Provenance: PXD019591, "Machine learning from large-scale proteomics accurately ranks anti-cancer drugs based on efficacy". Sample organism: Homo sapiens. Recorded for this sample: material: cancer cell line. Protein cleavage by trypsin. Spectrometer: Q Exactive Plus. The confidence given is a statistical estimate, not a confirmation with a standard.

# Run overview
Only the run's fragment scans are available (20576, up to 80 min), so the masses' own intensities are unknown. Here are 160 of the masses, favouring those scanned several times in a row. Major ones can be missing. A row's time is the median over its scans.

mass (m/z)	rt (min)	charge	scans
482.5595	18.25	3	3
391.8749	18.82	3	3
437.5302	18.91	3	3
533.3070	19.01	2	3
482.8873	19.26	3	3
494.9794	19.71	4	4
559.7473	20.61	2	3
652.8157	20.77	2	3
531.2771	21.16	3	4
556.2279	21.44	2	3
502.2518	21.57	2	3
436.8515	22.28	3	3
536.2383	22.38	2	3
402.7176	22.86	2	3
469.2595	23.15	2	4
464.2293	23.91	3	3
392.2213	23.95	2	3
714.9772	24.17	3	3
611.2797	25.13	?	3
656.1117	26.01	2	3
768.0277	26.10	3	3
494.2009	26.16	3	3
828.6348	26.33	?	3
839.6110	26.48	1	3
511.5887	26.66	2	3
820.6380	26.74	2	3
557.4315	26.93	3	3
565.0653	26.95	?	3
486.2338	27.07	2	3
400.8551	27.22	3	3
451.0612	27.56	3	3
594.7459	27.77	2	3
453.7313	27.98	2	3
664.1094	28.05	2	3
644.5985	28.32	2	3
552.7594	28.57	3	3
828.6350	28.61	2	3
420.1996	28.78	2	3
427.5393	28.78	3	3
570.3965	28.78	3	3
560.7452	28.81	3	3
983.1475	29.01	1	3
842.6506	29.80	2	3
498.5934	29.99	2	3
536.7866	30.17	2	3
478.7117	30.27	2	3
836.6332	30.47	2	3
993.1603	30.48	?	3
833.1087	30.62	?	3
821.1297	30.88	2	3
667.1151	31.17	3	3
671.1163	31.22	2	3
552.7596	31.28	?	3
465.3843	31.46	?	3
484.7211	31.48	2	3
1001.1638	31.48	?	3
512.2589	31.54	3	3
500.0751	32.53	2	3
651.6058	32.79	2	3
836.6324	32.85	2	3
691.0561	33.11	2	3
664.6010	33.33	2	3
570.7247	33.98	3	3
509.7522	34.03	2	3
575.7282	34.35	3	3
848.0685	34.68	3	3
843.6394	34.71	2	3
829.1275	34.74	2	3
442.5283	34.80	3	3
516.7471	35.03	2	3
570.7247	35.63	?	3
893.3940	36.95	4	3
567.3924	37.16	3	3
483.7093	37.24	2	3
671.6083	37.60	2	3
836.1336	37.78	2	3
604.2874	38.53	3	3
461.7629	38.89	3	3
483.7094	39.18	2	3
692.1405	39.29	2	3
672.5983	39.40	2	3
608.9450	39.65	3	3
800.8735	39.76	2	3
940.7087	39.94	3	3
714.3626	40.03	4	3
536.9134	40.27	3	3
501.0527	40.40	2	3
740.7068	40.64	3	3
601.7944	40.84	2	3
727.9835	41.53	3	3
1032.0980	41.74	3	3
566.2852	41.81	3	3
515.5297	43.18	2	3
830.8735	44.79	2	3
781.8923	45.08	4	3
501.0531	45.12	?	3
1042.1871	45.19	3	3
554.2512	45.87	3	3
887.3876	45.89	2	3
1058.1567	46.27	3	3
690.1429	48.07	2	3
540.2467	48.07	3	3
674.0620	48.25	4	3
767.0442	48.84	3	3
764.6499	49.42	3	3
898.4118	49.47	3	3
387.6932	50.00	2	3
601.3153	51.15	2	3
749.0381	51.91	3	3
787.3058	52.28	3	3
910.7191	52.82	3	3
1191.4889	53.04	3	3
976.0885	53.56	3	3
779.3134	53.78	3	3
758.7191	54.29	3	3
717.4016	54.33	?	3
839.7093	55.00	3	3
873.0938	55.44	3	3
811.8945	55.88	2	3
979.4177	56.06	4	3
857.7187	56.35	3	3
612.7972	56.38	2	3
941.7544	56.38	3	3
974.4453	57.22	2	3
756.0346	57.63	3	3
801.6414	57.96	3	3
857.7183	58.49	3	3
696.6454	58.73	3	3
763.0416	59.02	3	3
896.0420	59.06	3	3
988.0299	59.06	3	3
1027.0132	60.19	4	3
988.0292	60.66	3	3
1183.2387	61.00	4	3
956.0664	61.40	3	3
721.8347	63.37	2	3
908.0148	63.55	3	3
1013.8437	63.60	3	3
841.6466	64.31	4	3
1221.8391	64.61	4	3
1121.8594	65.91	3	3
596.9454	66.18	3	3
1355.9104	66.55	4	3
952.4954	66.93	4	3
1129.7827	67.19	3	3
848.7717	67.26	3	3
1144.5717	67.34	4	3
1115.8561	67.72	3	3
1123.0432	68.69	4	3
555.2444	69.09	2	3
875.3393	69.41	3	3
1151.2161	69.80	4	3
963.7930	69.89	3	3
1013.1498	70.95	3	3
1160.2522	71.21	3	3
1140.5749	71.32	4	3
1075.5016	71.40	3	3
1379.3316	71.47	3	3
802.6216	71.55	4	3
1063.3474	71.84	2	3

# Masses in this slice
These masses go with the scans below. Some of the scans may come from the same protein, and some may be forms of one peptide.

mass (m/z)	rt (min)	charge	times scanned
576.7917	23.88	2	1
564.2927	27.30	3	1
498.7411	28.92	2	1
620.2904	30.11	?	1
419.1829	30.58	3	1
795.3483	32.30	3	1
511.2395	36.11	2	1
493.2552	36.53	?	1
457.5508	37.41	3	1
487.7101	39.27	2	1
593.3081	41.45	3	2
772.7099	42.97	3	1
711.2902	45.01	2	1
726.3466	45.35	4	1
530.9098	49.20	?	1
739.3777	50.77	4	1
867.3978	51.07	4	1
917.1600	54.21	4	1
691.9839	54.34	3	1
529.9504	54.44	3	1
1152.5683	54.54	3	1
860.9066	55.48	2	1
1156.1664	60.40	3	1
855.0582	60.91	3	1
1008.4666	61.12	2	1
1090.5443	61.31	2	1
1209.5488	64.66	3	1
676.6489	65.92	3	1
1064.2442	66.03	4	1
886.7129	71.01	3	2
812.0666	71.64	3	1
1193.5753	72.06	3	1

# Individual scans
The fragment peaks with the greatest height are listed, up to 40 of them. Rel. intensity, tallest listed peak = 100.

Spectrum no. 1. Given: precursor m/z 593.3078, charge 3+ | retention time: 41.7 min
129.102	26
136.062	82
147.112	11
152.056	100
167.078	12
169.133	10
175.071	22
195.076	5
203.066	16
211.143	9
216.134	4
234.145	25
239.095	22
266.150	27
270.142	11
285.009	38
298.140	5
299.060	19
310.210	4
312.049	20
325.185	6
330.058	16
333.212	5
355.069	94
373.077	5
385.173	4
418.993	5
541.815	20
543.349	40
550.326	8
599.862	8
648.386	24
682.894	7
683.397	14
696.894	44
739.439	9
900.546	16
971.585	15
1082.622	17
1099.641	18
Match: N(deam)S(ph)LSPVQATQKPLVSK
Assignment confidence: very likely
Fragment ions: 147.112 is y1, 234.145 is y2, 333.212 is y3, 543.349 is y5, 900.546 is y8, 971.585 is y9, 1099.641 is y10, 550.326 is y10 2+, 599.862 is y11 2+, 648.386 is y12 2+, 129.102 is y1-H2O, 216.134 is y2-H2O, 1082.622 is y10-NH3, 541.815 is y10-NH3 2+, 682.894 is y13-H2O 2+, 739.439 is y14-H2O 2+, 298.140 is b3-H3PO4, 385.173 is b4-H3PO4, 310.210 is int PLV, 325.185 is int PVQ

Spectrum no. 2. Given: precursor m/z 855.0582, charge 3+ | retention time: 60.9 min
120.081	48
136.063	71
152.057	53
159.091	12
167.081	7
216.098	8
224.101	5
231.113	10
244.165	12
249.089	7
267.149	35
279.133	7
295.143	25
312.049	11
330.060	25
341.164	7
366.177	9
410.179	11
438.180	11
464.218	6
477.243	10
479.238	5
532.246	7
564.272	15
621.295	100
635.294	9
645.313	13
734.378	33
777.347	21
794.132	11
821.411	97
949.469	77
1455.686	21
Match: FFAQSQSLTPS(ph)PGWQSLGSSQSR
Assignment confidence: very likely
Fragment ions: 477.243 is y4, 564.272 is y5, 621.295 is y6, 734.378 is y7, 821.411 is y8, 949.469 is y9, 645.313 is y12 2+, 777.347 is y14 2+, 295.143 is b2, 366.177 is b3, 1455.686 is y14-H3PO4, 267.149 is a2, 216.098 is int QS, 120.081 is imm. F, 159.091 is imm. W

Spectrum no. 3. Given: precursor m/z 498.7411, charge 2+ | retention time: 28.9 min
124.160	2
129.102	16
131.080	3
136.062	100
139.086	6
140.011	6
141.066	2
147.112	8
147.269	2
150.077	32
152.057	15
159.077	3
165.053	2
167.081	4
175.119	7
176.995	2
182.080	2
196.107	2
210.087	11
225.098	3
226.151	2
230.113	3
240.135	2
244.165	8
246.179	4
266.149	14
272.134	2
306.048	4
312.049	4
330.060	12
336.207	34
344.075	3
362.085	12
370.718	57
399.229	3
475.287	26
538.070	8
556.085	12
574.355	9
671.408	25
Match: GTS(ph)PVTQVK
Assignment confidence: near certain
Fragment ions: 147.112 is y1, 246.179 is y2, 475.287 is y4, 574.355 is y5, 671.408 is y6, 336.207 is y6 2+, 159.077 is b2, 129.102 is y1-H2O, 370.718 is y7-H3PO4 2+, 141.066 is b2-H2O, 131.080 is a2

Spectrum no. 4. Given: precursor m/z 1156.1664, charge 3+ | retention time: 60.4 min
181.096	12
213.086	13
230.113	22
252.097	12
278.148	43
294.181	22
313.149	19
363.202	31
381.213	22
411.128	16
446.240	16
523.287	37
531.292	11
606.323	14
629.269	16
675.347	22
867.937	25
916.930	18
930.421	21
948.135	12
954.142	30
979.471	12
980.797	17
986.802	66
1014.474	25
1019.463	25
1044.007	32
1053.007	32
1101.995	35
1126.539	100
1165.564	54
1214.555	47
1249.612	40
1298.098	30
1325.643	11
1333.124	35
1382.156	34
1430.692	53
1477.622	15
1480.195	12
Match: TQT(ph)PPVS(ph)PAPQPTEERLPSS(ph)PVYEDAASFK
Assignment confidence: likely
Lower-ranked matches: TQT(ph)PPVS(ph)PAPQPTEERLPS(ph)SPVYEDAASFK [long shot]
Fragment ions under the best match: 294.181 is y2, 381.213 is y3, 523.287 is y5, 930.421 is y8, 1126.539 is y10, 1477.622 is y13, 1101.995 is y19 2+, 1214.555 is y21 2+, 1019.463 is y27 3+, 230.113 is b2, 411.128 is b3, 363.202 is y3-H2O, 1053.007 is y19-H3PO4 2+, 1165.564 is y21-H3PO4 2+, 1249.612 is y23-H3PO4 2+, 213.086 is b2-NH3, 313.149 is b3-H3PO4, 606.323 is b6-H3PO4, 629.269 is int PPVS(ph)PA

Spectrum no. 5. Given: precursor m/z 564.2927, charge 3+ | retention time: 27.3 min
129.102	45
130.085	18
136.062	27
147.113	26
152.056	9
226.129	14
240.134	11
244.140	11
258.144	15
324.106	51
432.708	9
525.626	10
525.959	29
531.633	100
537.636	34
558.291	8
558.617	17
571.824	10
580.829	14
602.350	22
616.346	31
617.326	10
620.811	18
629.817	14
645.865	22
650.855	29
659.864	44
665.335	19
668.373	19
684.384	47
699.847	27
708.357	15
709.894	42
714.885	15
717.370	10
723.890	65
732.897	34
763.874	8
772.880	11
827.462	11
Match: RS(ph)PVSTRPLPSASQK
Assignment confidence: very likely
Lower-ranked matches: RSPVS(ph)TRPLPSASQK [long shot]
Fragment ions under the best match: 147.113 is y1, 617.326 is y6, 827.462 is y8, 684.384 is y13 2+, 324.106 is b2, 432.708 is b7 2+, 629.817 is b11 2+, 665.335 is b12 2+, 772.880 is b14 2+, 129.102 is y1-H2O, 130.085 is y1-NH3, 258.144 is y2-NH3, 226.129 is b2-H3PO4, 580.829 is b11-H3PO4 2+, 620.811 is b11-H2O 2+, 616.346 is b12-H3PO4 2+, 659.864 is b13-H3PO4 2+, 699.847 is b13-H2O 2+, 723.890 is b14-H3PO4 2+, 763.874 is b14-H2O 2+, 531.633 is p-H3PO4 3+, 558.291 is p-H2O 3+, 558.617 is p-NH3 3+

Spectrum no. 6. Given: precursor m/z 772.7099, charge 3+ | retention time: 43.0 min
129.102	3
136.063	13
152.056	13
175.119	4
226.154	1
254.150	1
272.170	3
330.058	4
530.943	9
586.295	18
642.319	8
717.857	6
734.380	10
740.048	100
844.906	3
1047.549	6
Match: IGTLQDRPPS(ph)PFREPPGSER
Assignment confidence: very likely
Fragment ions: 175.119 is y1, 642.319 is y6, 586.295 is y10 2+, 844.906 is y14 2+, 717.857 is y13-H3PO4 2+, 254.150 is b3-H2O, 1047.549 is b10-H3PO4, 740.048 is p-H3PO4 3+

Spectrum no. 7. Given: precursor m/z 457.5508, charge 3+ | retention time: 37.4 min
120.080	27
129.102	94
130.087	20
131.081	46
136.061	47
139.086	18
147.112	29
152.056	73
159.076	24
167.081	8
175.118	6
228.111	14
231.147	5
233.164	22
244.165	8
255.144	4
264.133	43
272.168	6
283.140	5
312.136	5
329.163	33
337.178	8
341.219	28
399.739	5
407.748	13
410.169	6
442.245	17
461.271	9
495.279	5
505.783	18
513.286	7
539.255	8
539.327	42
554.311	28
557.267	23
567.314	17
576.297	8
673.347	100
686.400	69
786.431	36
Match: SAS(ph)MKLPDNTVK
Assignment confidence: very likely
Lower-ranked matches: S(ph)ASMKLPDNTVK [long shot]
Fragment ions under the best match: 147.112 is y1, 461.271 is y4, 576.297 is y5, 673.347 is y6, 337.178 is y6 2+, 786.431 is y7, 159.076 is b2, 129.102 is y1-H2O, 130.087 is y1-NH3, 131.081 is a2

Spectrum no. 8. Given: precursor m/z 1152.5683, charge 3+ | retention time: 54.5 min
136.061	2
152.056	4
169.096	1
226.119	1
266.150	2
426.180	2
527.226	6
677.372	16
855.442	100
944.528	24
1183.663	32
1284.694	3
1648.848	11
Match: GAPS(ph)PGVLGPHASEPQLAPPAC(cam)TPAAPAVPGPPGPR
Assignment confidence: toss-up
Lower-ranked matches: GAPSPGVLGPHAS(ph)EPQLAPPAC(cam)TPAAPAVPGPPGPR [long shot]
Fragment ions under the best match: 677.372 is y7, 944.528 is y10, 1183.663 is y13, 1284.694 is y14, 855.442 is y18 2+, 226.119 is b3, 1648.848 is b18-H3PO4, 169.096 is int AP, 266.150 is int APP, 426.180 is int PPAC(cam), 527.226 is int PPAC(cam)T

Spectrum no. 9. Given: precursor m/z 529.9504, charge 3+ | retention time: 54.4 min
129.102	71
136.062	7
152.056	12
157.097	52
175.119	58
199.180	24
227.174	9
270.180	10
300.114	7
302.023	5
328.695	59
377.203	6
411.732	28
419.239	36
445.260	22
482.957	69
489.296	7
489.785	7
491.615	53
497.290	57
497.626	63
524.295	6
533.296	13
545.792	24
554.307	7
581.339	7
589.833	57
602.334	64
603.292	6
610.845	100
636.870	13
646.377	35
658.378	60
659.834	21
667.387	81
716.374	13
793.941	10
Match: none found

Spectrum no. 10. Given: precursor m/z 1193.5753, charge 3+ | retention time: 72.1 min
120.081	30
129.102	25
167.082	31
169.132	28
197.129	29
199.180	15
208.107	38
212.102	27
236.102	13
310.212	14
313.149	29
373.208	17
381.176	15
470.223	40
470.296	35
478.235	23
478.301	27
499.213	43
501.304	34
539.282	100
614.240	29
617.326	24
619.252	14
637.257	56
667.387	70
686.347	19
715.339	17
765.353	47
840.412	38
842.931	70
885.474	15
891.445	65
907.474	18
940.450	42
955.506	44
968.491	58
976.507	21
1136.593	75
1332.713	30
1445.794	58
Match: KILDPNTGEPAPVLSS(ph)PPPADVSTFLAFPS(ph)PEK
Assignment confidence: likely
Lower-ranked matches: KILDPNTGEPAPVLSSPPPADVS(ph)TFLAFPS(ph)PEK [long shot]; KILDPNTGEPAPVLS(ph)SPPPADVSTFLAFPS(ph)PEK [long shot]; KILDPNTGEPAPVLSSPPPADVST(ph)FLAFPS(ph)PEK [long shot]
Fragment ions under the best match: 373.208 is y3, 637.257 is y5, 940.450 is y17 2+, 470.296 is b4, 1136.593 is b11, 617.326 is b12 2+, 1332.713 is b13, 1445.794 is b14, 129.102 is y1-H2O, 539.282 is y5-H3PO4, 619.252 is y5-H2O, 686.347 is y6-H3PO4, 842.931 is y16-H3PO4 2+, 169.132 is b3-H2O 2+, 197.129 is int PV, 212.102 is int PN, 310.212 is int PVL, 313.149 is int PNT, 381.176 is int PPAD, 470.223 is int PADVS, 478.301 is int PAPVL, 499.213 is int PNTGE, 120.081 is imm. F

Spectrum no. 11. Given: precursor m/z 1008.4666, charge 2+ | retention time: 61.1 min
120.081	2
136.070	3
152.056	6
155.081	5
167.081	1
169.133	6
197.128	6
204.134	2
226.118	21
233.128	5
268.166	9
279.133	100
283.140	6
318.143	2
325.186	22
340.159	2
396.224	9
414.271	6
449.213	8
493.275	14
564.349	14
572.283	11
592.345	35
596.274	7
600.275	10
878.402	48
Match: unknown

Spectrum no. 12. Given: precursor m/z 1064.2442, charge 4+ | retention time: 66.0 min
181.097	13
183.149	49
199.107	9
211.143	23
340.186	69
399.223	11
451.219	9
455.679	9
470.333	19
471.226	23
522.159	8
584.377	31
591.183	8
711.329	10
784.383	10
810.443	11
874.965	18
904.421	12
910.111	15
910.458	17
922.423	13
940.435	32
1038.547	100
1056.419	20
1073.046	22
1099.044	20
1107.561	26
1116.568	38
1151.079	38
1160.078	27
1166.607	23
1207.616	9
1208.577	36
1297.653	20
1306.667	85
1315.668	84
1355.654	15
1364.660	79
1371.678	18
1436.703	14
Match: SSS(ph)PTSSLTQPIEMPTLSSS(ph)PTEERPTVGPGQQDNPLLK
Assignment confidence: toss-up
Lower-ranked matches: SS(ph)SPTSSLTQPIEMPTLSSS(ph)PTEERPTVGPGQQDNPLLK [long shot]; SSSPTSS(ph)LTQPIEMPTLSSS(ph)PTEERPTVGPGQQDNPLLK [long shot]; SSSPTS(ph)SLTQPIEMPTLSSS(ph)PTEERPTVGPGQQDNPLLK [long shot]
Fragment ions under the best match: 470.333 is y4, 584.377 is y5, 1166.607 is y11, 810.443 is y15 2+, 874.965 is y16 2+, 1038.547 is y19 2+, 1364.660 is y25 2+, 910.111 is y25 3+, 1056.419 is b10, 1073.046 is y20-H3PO4 2+, 1116.568 is y21-H3PO4 2+, 1160.078 is y22-H3PO4 2+, 1315.668 is y25-H3PO4 2+, 1355.654 is y25-H2O 2+, 522.159 is b5-H2O, 181.097 is int PT-H2O, 183.149 is int PI-CO, 199.107 is int PT, 211.143 is int PI, 340.186 is int PIE, 399.223 is int PTLS, 471.226 is int PIEM

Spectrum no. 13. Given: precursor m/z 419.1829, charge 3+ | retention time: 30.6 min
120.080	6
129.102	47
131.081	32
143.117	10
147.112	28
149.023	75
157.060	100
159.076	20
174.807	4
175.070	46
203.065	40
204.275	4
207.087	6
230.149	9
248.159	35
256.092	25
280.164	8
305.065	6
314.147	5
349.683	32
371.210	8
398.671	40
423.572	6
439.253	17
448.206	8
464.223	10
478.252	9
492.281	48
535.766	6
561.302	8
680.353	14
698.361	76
Match: SDSAVHS(ph)PFTK
Assignment confidence: near certain
Fragment ions: 147.112 is y1, 248.159 is y2, 492.281 is y4, 398.671 is y6 2+, 448.206 is y7 2+, 203.065 is b2, 129.102 is y1-H2O, 230.149 is y2-H2O, 561.302 is y5-H3PO4, 698.361 is y6-H3PO4, 349.683 is y6-H3PO4 2+, 478.252 is y9-H3PO4 2+, 535.766 is y10-H3PO4 2+, 175.070 is a2, 131.081 is int SA-CO, 159.076 is int SA, 305.065 is int HS(ph), 120.080 is imm. F

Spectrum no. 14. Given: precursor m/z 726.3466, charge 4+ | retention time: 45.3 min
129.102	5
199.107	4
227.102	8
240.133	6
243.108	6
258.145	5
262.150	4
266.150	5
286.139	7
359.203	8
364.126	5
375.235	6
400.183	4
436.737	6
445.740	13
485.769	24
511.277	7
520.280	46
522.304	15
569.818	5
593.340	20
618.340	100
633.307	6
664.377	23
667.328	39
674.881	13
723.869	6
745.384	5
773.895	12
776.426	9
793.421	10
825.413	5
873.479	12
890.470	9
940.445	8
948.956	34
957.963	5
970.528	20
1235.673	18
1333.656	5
Match: KEKPELSEPSHLNGPSS(ph)DPEAAFLSR
Assignment confidence: toss-up
Lower-ranked matches: KEKPELSEPSHLNGPS(ph)SDPEAAFLSR [toss-up]
Fragment ions under the best match: 262.150 is y2, 375.235 is y3, 522.304 is y4, 593.340 is y5, 664.377 is y6, 793.421 is y7, 890.470 is y8, 445.740 is y8 2+, 258.145 is b2, 745.384 is b13 2+, 773.895 is b14 2+, 436.737 is y8-H2O 2+, 240.133 is b2-H2O, 957.963 is b18-H3PO4 2+

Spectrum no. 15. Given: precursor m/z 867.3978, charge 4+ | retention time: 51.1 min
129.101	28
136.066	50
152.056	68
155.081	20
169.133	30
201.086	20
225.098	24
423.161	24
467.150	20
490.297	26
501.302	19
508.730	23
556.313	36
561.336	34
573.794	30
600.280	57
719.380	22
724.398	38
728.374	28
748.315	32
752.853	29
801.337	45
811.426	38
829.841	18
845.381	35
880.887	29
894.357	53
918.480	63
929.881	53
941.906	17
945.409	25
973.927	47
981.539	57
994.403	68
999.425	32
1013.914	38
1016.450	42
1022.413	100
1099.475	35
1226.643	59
Match: SHS(ph)LSRPGPTEGDAEGEAEGPVGSTLGSYATLTR
Assignment confidence: toss-up
Lower-ranked matches: SHSLS(ph)RPGPTEGDAEGEAEGPVGSTLGSYATLTR [long shot]; SHSLSRPGPT(ph)EGDAEGEAEGPVGSTLGSYATLTR [long shot]
Fragment ions under the best match: 490.297 is y4, 561.336 is y5, 724.398 is y6, 811.426 is y7, 981.539 is y9, 1226.643 is y12, 225.098 is b2, 748.315 is b6, 845.381 is b7, 999.425 is b9, 801.337 is b15 2+, 829.841 is b16 2+, 894.357 is b17 2+, 929.881 is b18 2+, 994.403 is b19 2+, 880.887 is b18-H3PO4 2+, 945.409 is b19-H3PO4 2+, 973.927 is b20-H3PO4 2+, 1013.914 is b20-H2O 2+, 155.081 is int PG, 201.086 is int AE

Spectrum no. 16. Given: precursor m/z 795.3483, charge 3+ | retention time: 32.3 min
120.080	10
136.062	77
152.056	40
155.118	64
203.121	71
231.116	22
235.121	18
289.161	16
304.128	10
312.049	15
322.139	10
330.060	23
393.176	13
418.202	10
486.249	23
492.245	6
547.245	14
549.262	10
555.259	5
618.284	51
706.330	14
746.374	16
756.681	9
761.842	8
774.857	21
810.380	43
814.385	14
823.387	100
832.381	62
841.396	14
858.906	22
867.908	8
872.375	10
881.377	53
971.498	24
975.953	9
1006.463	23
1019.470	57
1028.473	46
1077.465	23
Match: VMSSFAPHNSSTS(ph)PQKAEEGGR
Assignment confidence: toss-up
Lower-ranked matches: VMSSFAPHNSS(ph)TSPQKAEEGGR [long shot]; VMSSFAPHNS(ph)STSPQKAEEGGR [long shot]; VMSSFAPHNSST(ph)SPQKAEEGGR [long shot]
Fragment ions under the best match: 289.161 is y3, 418.202 is y4, 547.245 is y5, 618.284 is y6, 746.374 is y7, 971.498 is y9, 486.249 is y9 2+, 881.377 is y16 2+, 1077.465 is y20 2+, 231.116 is b2, 832.381 is y16-H3PO4 2+, 872.375 is y16-H2O 2+, 867.908 is y17-H3PO4 2+, 1028.473 is y20-H3PO4 2+, 203.121 is a2, 235.121 is int PH, 304.128 is int SSF-H2O, 322.139 is int SSF, 393.176 is int SSFA, 120.080 is imm. F

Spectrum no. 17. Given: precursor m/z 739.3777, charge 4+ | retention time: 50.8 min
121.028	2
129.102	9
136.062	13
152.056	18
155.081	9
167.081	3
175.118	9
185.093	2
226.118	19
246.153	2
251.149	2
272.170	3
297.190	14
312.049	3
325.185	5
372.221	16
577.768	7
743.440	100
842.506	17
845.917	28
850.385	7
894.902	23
Match: HLHSGQEAAS(ph)PGPAPSLAPGAVVPTSVIAR
Assignment confidence: toss-up
Lower-ranked matches: HLHS(ph)GQEAASPGPAPSLAPGAVVPTSVIAR [long shot]
Fragment ions under the best match: 175.118 is y1, 246.153 is y2, 743.440 is y7, 372.221 is y7 2+, 842.506 is y8, 251.149 is b2, 894.902 is b18 2+, 577.768 is b12-H3PO4 2+, 850.385 is b17-H2O 2+, 845.917 is b18-H3PO4 2+, 155.081 is int PG, 167.081 is int PS-H2O, 185.093 is int PS, 226.118 is int GPA, 325.185 is int PGAV

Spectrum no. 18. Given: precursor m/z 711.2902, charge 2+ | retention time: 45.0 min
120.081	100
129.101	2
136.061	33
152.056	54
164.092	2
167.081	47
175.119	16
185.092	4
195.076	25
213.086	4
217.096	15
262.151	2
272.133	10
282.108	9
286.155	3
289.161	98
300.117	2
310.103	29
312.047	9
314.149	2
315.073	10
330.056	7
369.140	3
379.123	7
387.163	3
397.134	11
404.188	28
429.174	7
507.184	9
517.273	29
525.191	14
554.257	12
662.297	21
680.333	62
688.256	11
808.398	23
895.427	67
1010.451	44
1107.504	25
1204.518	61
Match: FS(ph)PDSQYIDNR
Assignment confidence: near certain
Fragment ions: 175.119 is y1, 289.161 is y2, 404.188 is y3, 517.273 is y4, 680.333 is y5, 808.398 is y6, 895.427 is y7, 1010.451 is y8, 1107.504 is y9, 554.257 is y9 2+, 315.073 is b2, 272.133 is y2-NH3, 387.163 is y3-NH3, 217.096 is b2-H3PO4, 314.149 is b3-H3PO4, 429.174 is b4-H3PO4, 662.297 is p-H3PO4 2+, 185.092 is int PD-CO, 213.086 is int PD, 282.108 is int PDS-H2O, 300.117 is int PDS, 120.081 is imm. F

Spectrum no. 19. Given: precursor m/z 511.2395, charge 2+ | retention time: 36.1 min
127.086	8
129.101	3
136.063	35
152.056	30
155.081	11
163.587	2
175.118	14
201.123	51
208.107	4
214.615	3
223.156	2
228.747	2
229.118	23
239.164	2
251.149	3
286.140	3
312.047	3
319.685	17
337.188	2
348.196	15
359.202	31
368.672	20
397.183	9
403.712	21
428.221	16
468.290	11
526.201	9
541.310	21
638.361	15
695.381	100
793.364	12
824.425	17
Match: VEGPLS(ph)PSR
Assignment confidence: near certain
Fragment ions: 175.118 is y1, 359.202 is y3, 526.201 is y4, 368.672 is y6 2+, 793.364 is y7, 397.183 is y7 2+, 229.118 is b2, 286.140 is b3, 428.221 is y4-H3PO4, 214.615 is y4-H3PO4 2+, 541.310 is y5-H3PO4, 638.361 is y6-H3PO4, 319.685 is y6-H3PO4 2+, 695.381 is y7-H3PO4, 348.196 is y7-H3PO4 2+, 824.425 is y8-H3PO4, 201.123 is a2, 127.086 is int GP-CO, 155.081 is int GP

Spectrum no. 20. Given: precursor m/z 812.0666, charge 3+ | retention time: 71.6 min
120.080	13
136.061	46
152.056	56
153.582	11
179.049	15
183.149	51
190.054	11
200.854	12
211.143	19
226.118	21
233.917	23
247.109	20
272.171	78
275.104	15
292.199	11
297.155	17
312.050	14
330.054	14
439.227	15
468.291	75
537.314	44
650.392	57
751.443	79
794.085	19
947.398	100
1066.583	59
Match: GPAAAAAGYGC(cam)PLLSDLTLS(ph)PVPR
Assignment confidence: very likely
Fragment ions: 272.171 is y2, 468.291 is y4, 226.118 is b3, 297.155 is b4, 439.227 is b6, 947.398 is b11, 537.314 is y5-H3PO4, 650.392 is y6-H3PO4, 751.443 is y7-H3PO4, 1066.583 is y10-H3PO4, 183.149 is int PL-CO, 211.143 is int PL

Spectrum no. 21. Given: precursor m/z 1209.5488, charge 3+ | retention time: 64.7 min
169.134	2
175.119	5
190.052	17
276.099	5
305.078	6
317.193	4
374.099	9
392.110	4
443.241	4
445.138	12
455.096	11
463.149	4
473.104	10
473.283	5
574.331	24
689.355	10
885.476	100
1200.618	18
Match: (ac)-M(ox)DSAGQDINLNS(ph)PNKGLLSDSMTDVPVDTGVAAR
Assignment confidence: toss-up
Lower-ranked matches: (ac)-M(ox)DSAGQDINLNSPNKGLLS(ph)DSMTDVPVDTGVAAR [long shot]; (ac)-M(ox)DSAGQDINLNSPNKGLLSDS(ph)MTDVPVDTGVAAR [long shot]; (ac)-M(ox)DS(ph)AGQDINLNSPNKGLLSDSMTDVPVDTGVAAR [long shot]
Fragment ions under the best match: 175.119 is y1, 317.193 is y3, 473.283 is y5, 574.331 is y6, 689.355 is y7, 885.476 is y9, 443.241 is y9 2+, 1200.618 is y12, 190.052 is b1, 305.078 is b2, 392.110 is b3, 463.149 is b4, 374.099 is b3-H2O, 445.138 is b4-H2O

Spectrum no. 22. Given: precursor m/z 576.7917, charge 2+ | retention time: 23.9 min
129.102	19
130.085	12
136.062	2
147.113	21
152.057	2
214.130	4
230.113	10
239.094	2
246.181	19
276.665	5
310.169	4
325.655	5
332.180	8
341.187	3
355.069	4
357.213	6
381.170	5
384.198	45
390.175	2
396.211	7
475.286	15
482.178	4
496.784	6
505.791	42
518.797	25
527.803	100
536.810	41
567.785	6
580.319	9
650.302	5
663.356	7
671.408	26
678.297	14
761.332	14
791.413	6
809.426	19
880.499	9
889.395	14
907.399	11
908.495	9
Relative to scan 3, the neutral mass is about 156.10 Da heavier. The peaks in common include that scan's y1, y2, y4 and y6.
Match: RGTS(ph)PVTQVK
Assignment confidence: very likely
Lower-ranked matches: RGT(ph)SPVTQVK [long shot]
Fragment ions under the best match: 147.113 is y1, 246.181 is y2, 475.286 is y4, 671.408 is y6, 214.130 is b2, 482.178 is b4, 678.297 is b6, 390.175 is b7 2+, 907.399 is b8, 129.102 is y1-H2O, 130.085 is y1-NH3, 357.213 is y3-NH3, 384.198 is b4-H3PO4, 580.319 is b6-H3PO4, 761.332 is b7-H2O, 341.187 is b7-H3PO4 2+, 381.170 is b7-H2O 2+, 809.426 is b8-H3PO4, 889.395 is b8-H2O, 908.495 is b9-H3PO4, 650.302 is a6, 527.803 is p-H3PO4 2+, 567.785 is p-H2O 2+, 230.113 is int TQ

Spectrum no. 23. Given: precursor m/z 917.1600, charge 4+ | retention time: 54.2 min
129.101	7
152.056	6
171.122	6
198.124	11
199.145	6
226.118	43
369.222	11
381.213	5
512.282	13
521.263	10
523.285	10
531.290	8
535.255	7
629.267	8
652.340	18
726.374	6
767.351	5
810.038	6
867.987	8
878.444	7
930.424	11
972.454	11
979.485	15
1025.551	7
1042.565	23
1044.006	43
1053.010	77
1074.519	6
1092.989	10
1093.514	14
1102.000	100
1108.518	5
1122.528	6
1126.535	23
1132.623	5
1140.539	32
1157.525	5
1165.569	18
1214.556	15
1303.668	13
Match: AKTQT(ph)PPVS(ph)PAPQPTEERLPSS(ph)PVYEDAASFK
Assignment confidence: likely
Lower-ranked matches: AKTQT(ph)PPVS(ph)PAPQPTEERLPS(ph)SPVYEDAASFK [long shot]; AKT(ph)QTPPVS(ph)PAPQPTEERLPSS(ph)PVYEDAASFK [long shot]
Fragment ions under the best match: 381.213 is y3, 523.285 is y5, 767.351 is y7, 930.424 is y8, 1126.535 is y10, 1102.000 is y19 2+, 1214.556 is y21 2+, 810.038 is y21 3+, 129.101 is y1-H2O, 1108.518 is y10-H2O, 1053.010 is y19-H3PO4 2+, 1092.989 is y19-H2O 2+, 1157.525 is y20-NH3 2+, 1165.569 is y21-H3PO4 2+, 512.282 is b5-H3PO4, 972.454 is b9-H3PO4, 535.255 is b10-H3PO4 2+, 1140.539 is b11-H3PO4, 198.124 is int PQ-CO, 226.118 is int PQ, 629.267 is int PPVS(ph)PA, 726.374 is int PTEERL

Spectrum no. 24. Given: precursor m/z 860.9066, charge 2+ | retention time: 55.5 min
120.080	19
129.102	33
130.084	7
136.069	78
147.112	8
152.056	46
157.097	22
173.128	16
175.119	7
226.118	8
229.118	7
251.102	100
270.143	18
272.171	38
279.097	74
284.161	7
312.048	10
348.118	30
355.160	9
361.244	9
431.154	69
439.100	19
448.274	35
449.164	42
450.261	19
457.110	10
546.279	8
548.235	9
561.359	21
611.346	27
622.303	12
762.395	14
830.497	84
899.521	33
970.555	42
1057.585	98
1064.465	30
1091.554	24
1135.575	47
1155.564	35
Match: DYSTVSAS(ph)PTALSTLK
Assignment confidence: near certain
Fragment ions: 147.112 is y1, 361.244 is y3, 448.274 is y4, 561.359 is y5, 830.497 is y8, 1155.564 is y11, 279.097 is b2, 129.102 is y1-H2O, 130.084 is y1-NH3, 899.521 is y9-H3PO4, 450.261 is y9-H3PO4 2+, 970.555 is y10-H3PO4, 1057.585 is y11-H3PO4, 348.118 is b3-H2O, 449.164 is b4-H2O, 548.235 is b5-H2O, 251.102 is a2, 270.143 is int PTA

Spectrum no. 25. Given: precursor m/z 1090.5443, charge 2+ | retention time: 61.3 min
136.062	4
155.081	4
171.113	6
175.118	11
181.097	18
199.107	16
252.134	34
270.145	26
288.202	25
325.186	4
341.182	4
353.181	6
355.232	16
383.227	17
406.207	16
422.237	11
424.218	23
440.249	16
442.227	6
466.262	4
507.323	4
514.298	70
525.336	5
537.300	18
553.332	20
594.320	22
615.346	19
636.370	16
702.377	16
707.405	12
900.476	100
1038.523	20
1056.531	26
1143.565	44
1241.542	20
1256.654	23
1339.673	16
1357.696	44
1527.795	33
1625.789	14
Match: TAPTALGITLSSS(ph)PTSTPELR
Assignment confidence: very likely
Lower-ranked matches: TAPTALGITLSS(ph)SPTSTPELR [long shot]
Fragment ions under the best match: 175.118 is y1, 288.202 is y2, 514.298 is y4, 615.346 is y5, 702.377 is y6, 900.476 is y8, 1241.542 is y11, 1625.789 is y15, 270.145 is b3, 442.227 is b5, 1056.531 is y10-H3PO4, 1143.565 is y11-H3PO4, 1256.654 is y12-H3PO4, 1357.696 is y13-H3PO4, 1527.795 is y15-H3PO4, 155.081 is b2-H2O, 252.134 is b3-H2O, 353.181 is b4-H2O, 424.218 is b5-H2O, 537.300 is b6-H2O, 594.320 is b7-H2O, 707.405 is b8-H2O, 171.113 is int LG, 181.097 is int PT-H2O, 199.107 is int PT, 341.182 is int APTA, 355.232 is int ALGI, 383.227 is int PTAL, 440.249 is int PTALG, 553.332 is int PTALGI

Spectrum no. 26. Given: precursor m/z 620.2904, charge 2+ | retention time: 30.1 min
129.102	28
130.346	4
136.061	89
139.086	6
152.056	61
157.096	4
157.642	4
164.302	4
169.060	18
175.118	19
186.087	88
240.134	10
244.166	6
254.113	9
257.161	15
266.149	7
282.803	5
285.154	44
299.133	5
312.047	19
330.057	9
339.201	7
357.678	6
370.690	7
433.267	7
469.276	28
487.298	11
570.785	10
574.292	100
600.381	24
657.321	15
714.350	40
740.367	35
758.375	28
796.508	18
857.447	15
Match: ANVVTT(ph)PSTNR
Assignment confidence: very likely
Lower-ranked matches: ANVVT(ph)TPSTNR [long shot]
Fragment ions under the best match: 175.118 is y1, 574.292 is y5, 186.087 is b2, 285.154 is b3, 657.321 is y6-H3PO4, 758.375 is y7-H3PO4, 857.447 is y8-H3PO4, 169.060 is b2-NH3, 257.161 is a3

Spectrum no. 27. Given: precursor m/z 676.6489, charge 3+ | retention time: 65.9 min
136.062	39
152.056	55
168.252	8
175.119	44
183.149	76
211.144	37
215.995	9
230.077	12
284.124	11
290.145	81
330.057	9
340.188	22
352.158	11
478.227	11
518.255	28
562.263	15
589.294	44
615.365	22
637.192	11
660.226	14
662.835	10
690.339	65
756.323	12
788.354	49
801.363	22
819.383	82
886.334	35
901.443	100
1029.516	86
Match: S(ph)PGSPPGPELPIETALDDR
Assignment confidence: likely
Lower-ranked matches: SPGS(ph)PPGPELPIETALDDR [long shot]
Fragment ions under the best match: 175.119 is y1, 290.145 is y2, 518.255 is y4, 589.294 is y5, 690.339 is y6, 819.383 is y7, 1029.516 is y9, 886.334 is b9, 562.263 is b7-H3PO4, 788.354 is b9-H3PO4, 901.443 is b10-H3PO4, 183.149 is int LP-CO, 211.144 is int LP, 284.124 is int GPE, 340.188 is int PEL, 478.227 is int PPGPE

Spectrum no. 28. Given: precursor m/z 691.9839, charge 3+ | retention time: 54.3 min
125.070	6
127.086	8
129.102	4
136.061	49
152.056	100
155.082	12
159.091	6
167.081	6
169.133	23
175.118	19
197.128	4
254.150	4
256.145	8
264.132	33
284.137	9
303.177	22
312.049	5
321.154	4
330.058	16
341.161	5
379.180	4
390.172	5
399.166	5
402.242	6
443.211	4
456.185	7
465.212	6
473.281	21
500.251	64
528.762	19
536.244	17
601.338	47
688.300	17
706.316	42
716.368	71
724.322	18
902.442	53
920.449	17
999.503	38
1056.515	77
Match: S(ph)PPGSGASTPVGPWDQAVQR
Assignment confidence: very likely
Fragment ions: 175.118 is y1, 303.177 is y2, 402.242 is y3, 473.281 is y4, 601.338 is y5, 716.368 is y6, 902.442 is y7, 999.503 is y8, 500.251 is y8 2+, 1056.515 is y9, 528.762 is y9 2+, 443.211 is y7-NH3 2+, 167.081 is b2-H3PO4, 264.132 is b3-H3PO4, 321.154 is b4-H3PO4, 465.212 is b6-H3PO4, 536.244 is b7-H3PO4, 724.322 is b9-H3PO4, 920.449 is b11-H3PO4, 127.086 is int PG-CO, 155.082 is int PG, 169.133 is int PV-CO, 197.128 is int PV, 254.150 is int PVG, 256.145 is int PW-CO, 284.137 is int PW, 341.161 is int GPW, 399.166 is int PWD, 456.185 is int GPWD, 159.091 is imm. W

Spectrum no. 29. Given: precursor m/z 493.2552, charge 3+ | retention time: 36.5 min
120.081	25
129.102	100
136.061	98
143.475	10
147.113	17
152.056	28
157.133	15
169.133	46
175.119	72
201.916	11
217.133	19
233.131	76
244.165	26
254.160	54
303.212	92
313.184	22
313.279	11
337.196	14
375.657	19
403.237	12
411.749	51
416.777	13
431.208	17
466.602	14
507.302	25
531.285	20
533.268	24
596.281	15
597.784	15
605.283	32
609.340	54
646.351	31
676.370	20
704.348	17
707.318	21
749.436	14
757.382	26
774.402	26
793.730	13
Match: RPT(ph)LGVQLDDKR
Assignment confidence: near certain
Fragment ions: 175.119 is y1, 303.212 is y2, 533.268 is y4, 646.351 is y5, 774.402 is y6, 254.160 is b2, 605.283 is b5, 704.348 is b6, 757.382 is y6-NH3, 337.196 is b3-H3PO4, 507.302 is b5-H3PO4

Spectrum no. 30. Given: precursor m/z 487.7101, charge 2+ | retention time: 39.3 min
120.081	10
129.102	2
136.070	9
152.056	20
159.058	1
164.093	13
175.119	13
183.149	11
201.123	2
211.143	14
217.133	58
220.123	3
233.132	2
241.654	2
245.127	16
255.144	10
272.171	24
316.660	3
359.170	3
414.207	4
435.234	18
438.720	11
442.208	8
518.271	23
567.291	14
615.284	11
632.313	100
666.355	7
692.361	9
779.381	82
Match: PFNT(ph)YPR
Assignment confidence: near certain
Fragment ions: 175.119 is y1, 272.171 is y2, 435.234 is y3, 245.127 is b2, 359.170 is b3, 255.144 is y2-NH3, 518.271 is y4-H3PO4, 632.313 is y5-H3PO4, 316.660 is y5-H3PO4 2+, 779.381 is y6-H3PO4, 442.208 is b4-H3PO4, 217.133 is a2, 438.720 is p-H3PO4 2+, 120.081 is imm. F

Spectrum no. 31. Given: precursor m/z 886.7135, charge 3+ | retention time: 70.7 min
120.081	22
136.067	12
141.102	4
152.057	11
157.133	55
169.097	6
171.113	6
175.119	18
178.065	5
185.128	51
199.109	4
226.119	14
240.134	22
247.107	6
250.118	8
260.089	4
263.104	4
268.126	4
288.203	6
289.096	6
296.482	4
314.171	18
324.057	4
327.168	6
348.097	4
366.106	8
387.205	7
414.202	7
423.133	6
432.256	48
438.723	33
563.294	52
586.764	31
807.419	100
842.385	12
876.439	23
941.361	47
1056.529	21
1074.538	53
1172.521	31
Match: ALEYSN(deam)GIFDC(cam)QSPTS(ph)PFMGSLR
Assignment confidence: very likely
Fragment ions: 175.119 is y1, 288.203 is y2, 432.256 is y4, 563.294 is y5, 807.419 is y7, 1172.521 is y10, 586.764 is y10 2+, 185.128 is b2, 314.171 is b3, 876.439 is y8-H3PO4, 438.723 is y8-H3PO4 2+, 1074.538 is y10-H3PO4, 157.133 is a2, 171.113 is int GI, 199.109 is int PT, 260.089 is int SN(deam)G, 263.104 is int FD, 289.096 is int C(cam)Q, 348.097 is int PTS(ph)-H2O, 366.106 is int PTS(ph), 423.133 is int FDC(cam), 120.081 is imm. F

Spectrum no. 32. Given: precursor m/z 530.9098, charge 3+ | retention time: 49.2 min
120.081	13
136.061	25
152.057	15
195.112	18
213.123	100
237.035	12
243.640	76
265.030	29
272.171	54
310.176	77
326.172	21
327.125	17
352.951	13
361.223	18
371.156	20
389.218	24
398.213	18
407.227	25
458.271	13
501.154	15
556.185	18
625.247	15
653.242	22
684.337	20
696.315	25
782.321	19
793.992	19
Match: SPADPIDLGGQTS(ph)PR
Assignment confidence: very likely
Fragment ions: 272.171 is y2, 782.321 is y7, 371.156 is b4, 696.315 is b7, 684.337 is y7-H3PO4

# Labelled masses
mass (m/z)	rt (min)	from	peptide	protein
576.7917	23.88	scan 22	RGTS(ph)PVTQVK (site uncertain)	SOX6
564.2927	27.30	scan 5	RS(ph)PVSTRPLPSASQK (site uncertain)	LSM14A
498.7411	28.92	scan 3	GTS(ph)PVTQVK	SOX6
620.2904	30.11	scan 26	ANVVTT(ph)PSTNR (site uncertain)	ANKHD1
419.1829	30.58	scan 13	SDSAVHS(ph)PFTK	UBAP2L
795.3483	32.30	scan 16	VMSSFAPHNSSTS(ph)PQKAEEGGR (site uncertain)	SOX5
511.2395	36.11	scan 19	VEGPLS(ph)PSR	BCL9
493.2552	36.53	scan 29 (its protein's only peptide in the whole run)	RPT(ph)LGVQLDDKR	THOC5 (rests on one peptide)
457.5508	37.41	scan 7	SAS(ph)MKLPDNTVK (site uncertain)	LAD1
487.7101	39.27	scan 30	PFNT(ph)YPR	PAK4
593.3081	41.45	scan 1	N(deam)S(ph)LSPVQATQKPLVSK	LAD1
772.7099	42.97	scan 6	IGTLQDRPPS(ph)PFREPPGSER	PHLDB1
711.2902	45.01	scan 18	FS(ph)PDSQYIDNR	PARD3
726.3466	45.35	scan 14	KEKPELSEPSHLNGPSS(ph)DPEAAFLSR (site uncertain)	WNK1
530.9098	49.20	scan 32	SPADPIDLGGQTS(ph)PR	SORBS3
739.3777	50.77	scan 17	HLHSGQEAAS(ph)PGPAPSLAPGAVVPTSVIAR (only a guess)	TJAP1, if the peptide is right
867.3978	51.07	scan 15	SHS(ph)LSRPGPTEGDAEGEAEGPVGSTLGSYATLTR (site uncertain)	CASKIN2
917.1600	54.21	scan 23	AKTQT(ph)PPVS(ph)PAPQPTEERLPSS(ph)PVYEDAASFK (site uncertain)	CTTN
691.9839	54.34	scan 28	S(ph)PPGSGASTPVGPWDQAVQR	SSH3
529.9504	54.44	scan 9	unknown	-
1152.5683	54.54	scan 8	GAPS(ph)PGVLGPHASEPQLAPPAC(cam)TPAAPAVPGPPGPR (only a guess)	PAK4, if the peptide is right
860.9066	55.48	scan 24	DYSTVSAS(ph)PTALSTLK	ARHGEF5
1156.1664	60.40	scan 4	TQT(ph)PPVS(ph)PAPQPTEERLPSS(ph)PVYEDAASFK (site uncertain)	CTTN
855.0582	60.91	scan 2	FFAQSQSLTPS(ph)PGWQSLGSSQSR	TNRC6A
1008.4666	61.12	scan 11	unknown	-
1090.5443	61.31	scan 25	TAPTALGITLSSS(ph)PTSTPELR (site uncertain)	MPDZ
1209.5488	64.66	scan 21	(ac)-M(ox)DSAGQDINLNS(ph)PNKGLLSDSMTDVPVDTGVAAR (site uncertain)	TPD52L2
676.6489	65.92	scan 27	S(ph)PGSPPGPELPIETALDDR (site uncertain)	PARD3
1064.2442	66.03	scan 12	SSS(ph)PTSSLTQPIEMPTLSSS(ph)PTEERPTVGPGQQDNPLLK (only a guess)	KDM3B, if the peptide is right
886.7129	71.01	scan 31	ALEYSN(deam)GIFDC(cam)QSPTS(ph)PFMGSLR	PPFIBP1
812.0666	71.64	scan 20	GPAAAAAGYGC(cam)PLLSDLTLS(ph)PVPR	AHDC1
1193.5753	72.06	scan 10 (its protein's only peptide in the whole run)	KILDPNTGEPAPVLSS(ph)PPPADVSTFLAFPS(ph)PEK (site uncertain)	RANGAP1 (rests on one peptide)

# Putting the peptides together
- Scans 1 and 7: 2 peptides of Ladinin-1 (LAD1, O00515). These scans cover residues 120-135 and 392-403 of its 517 residues.
- Scans 3 and 22: 2 peptides of Transcription factor SOX-6 (SOX6, P35712). These scans cover residues 408-417 of its 828 residues.
- Scans 4 and 23: 2 peptides of Src substrate cortactin (CTTN, Q14247). These scans cover residues 397-428 of its 550 residues.
- Scans 18 and 27: 2 peptides of Partitioning defective 3 homolog (PARD3, Q8TEW0). These scans cover residues 382-392 and 692-710 of its 1356 residues.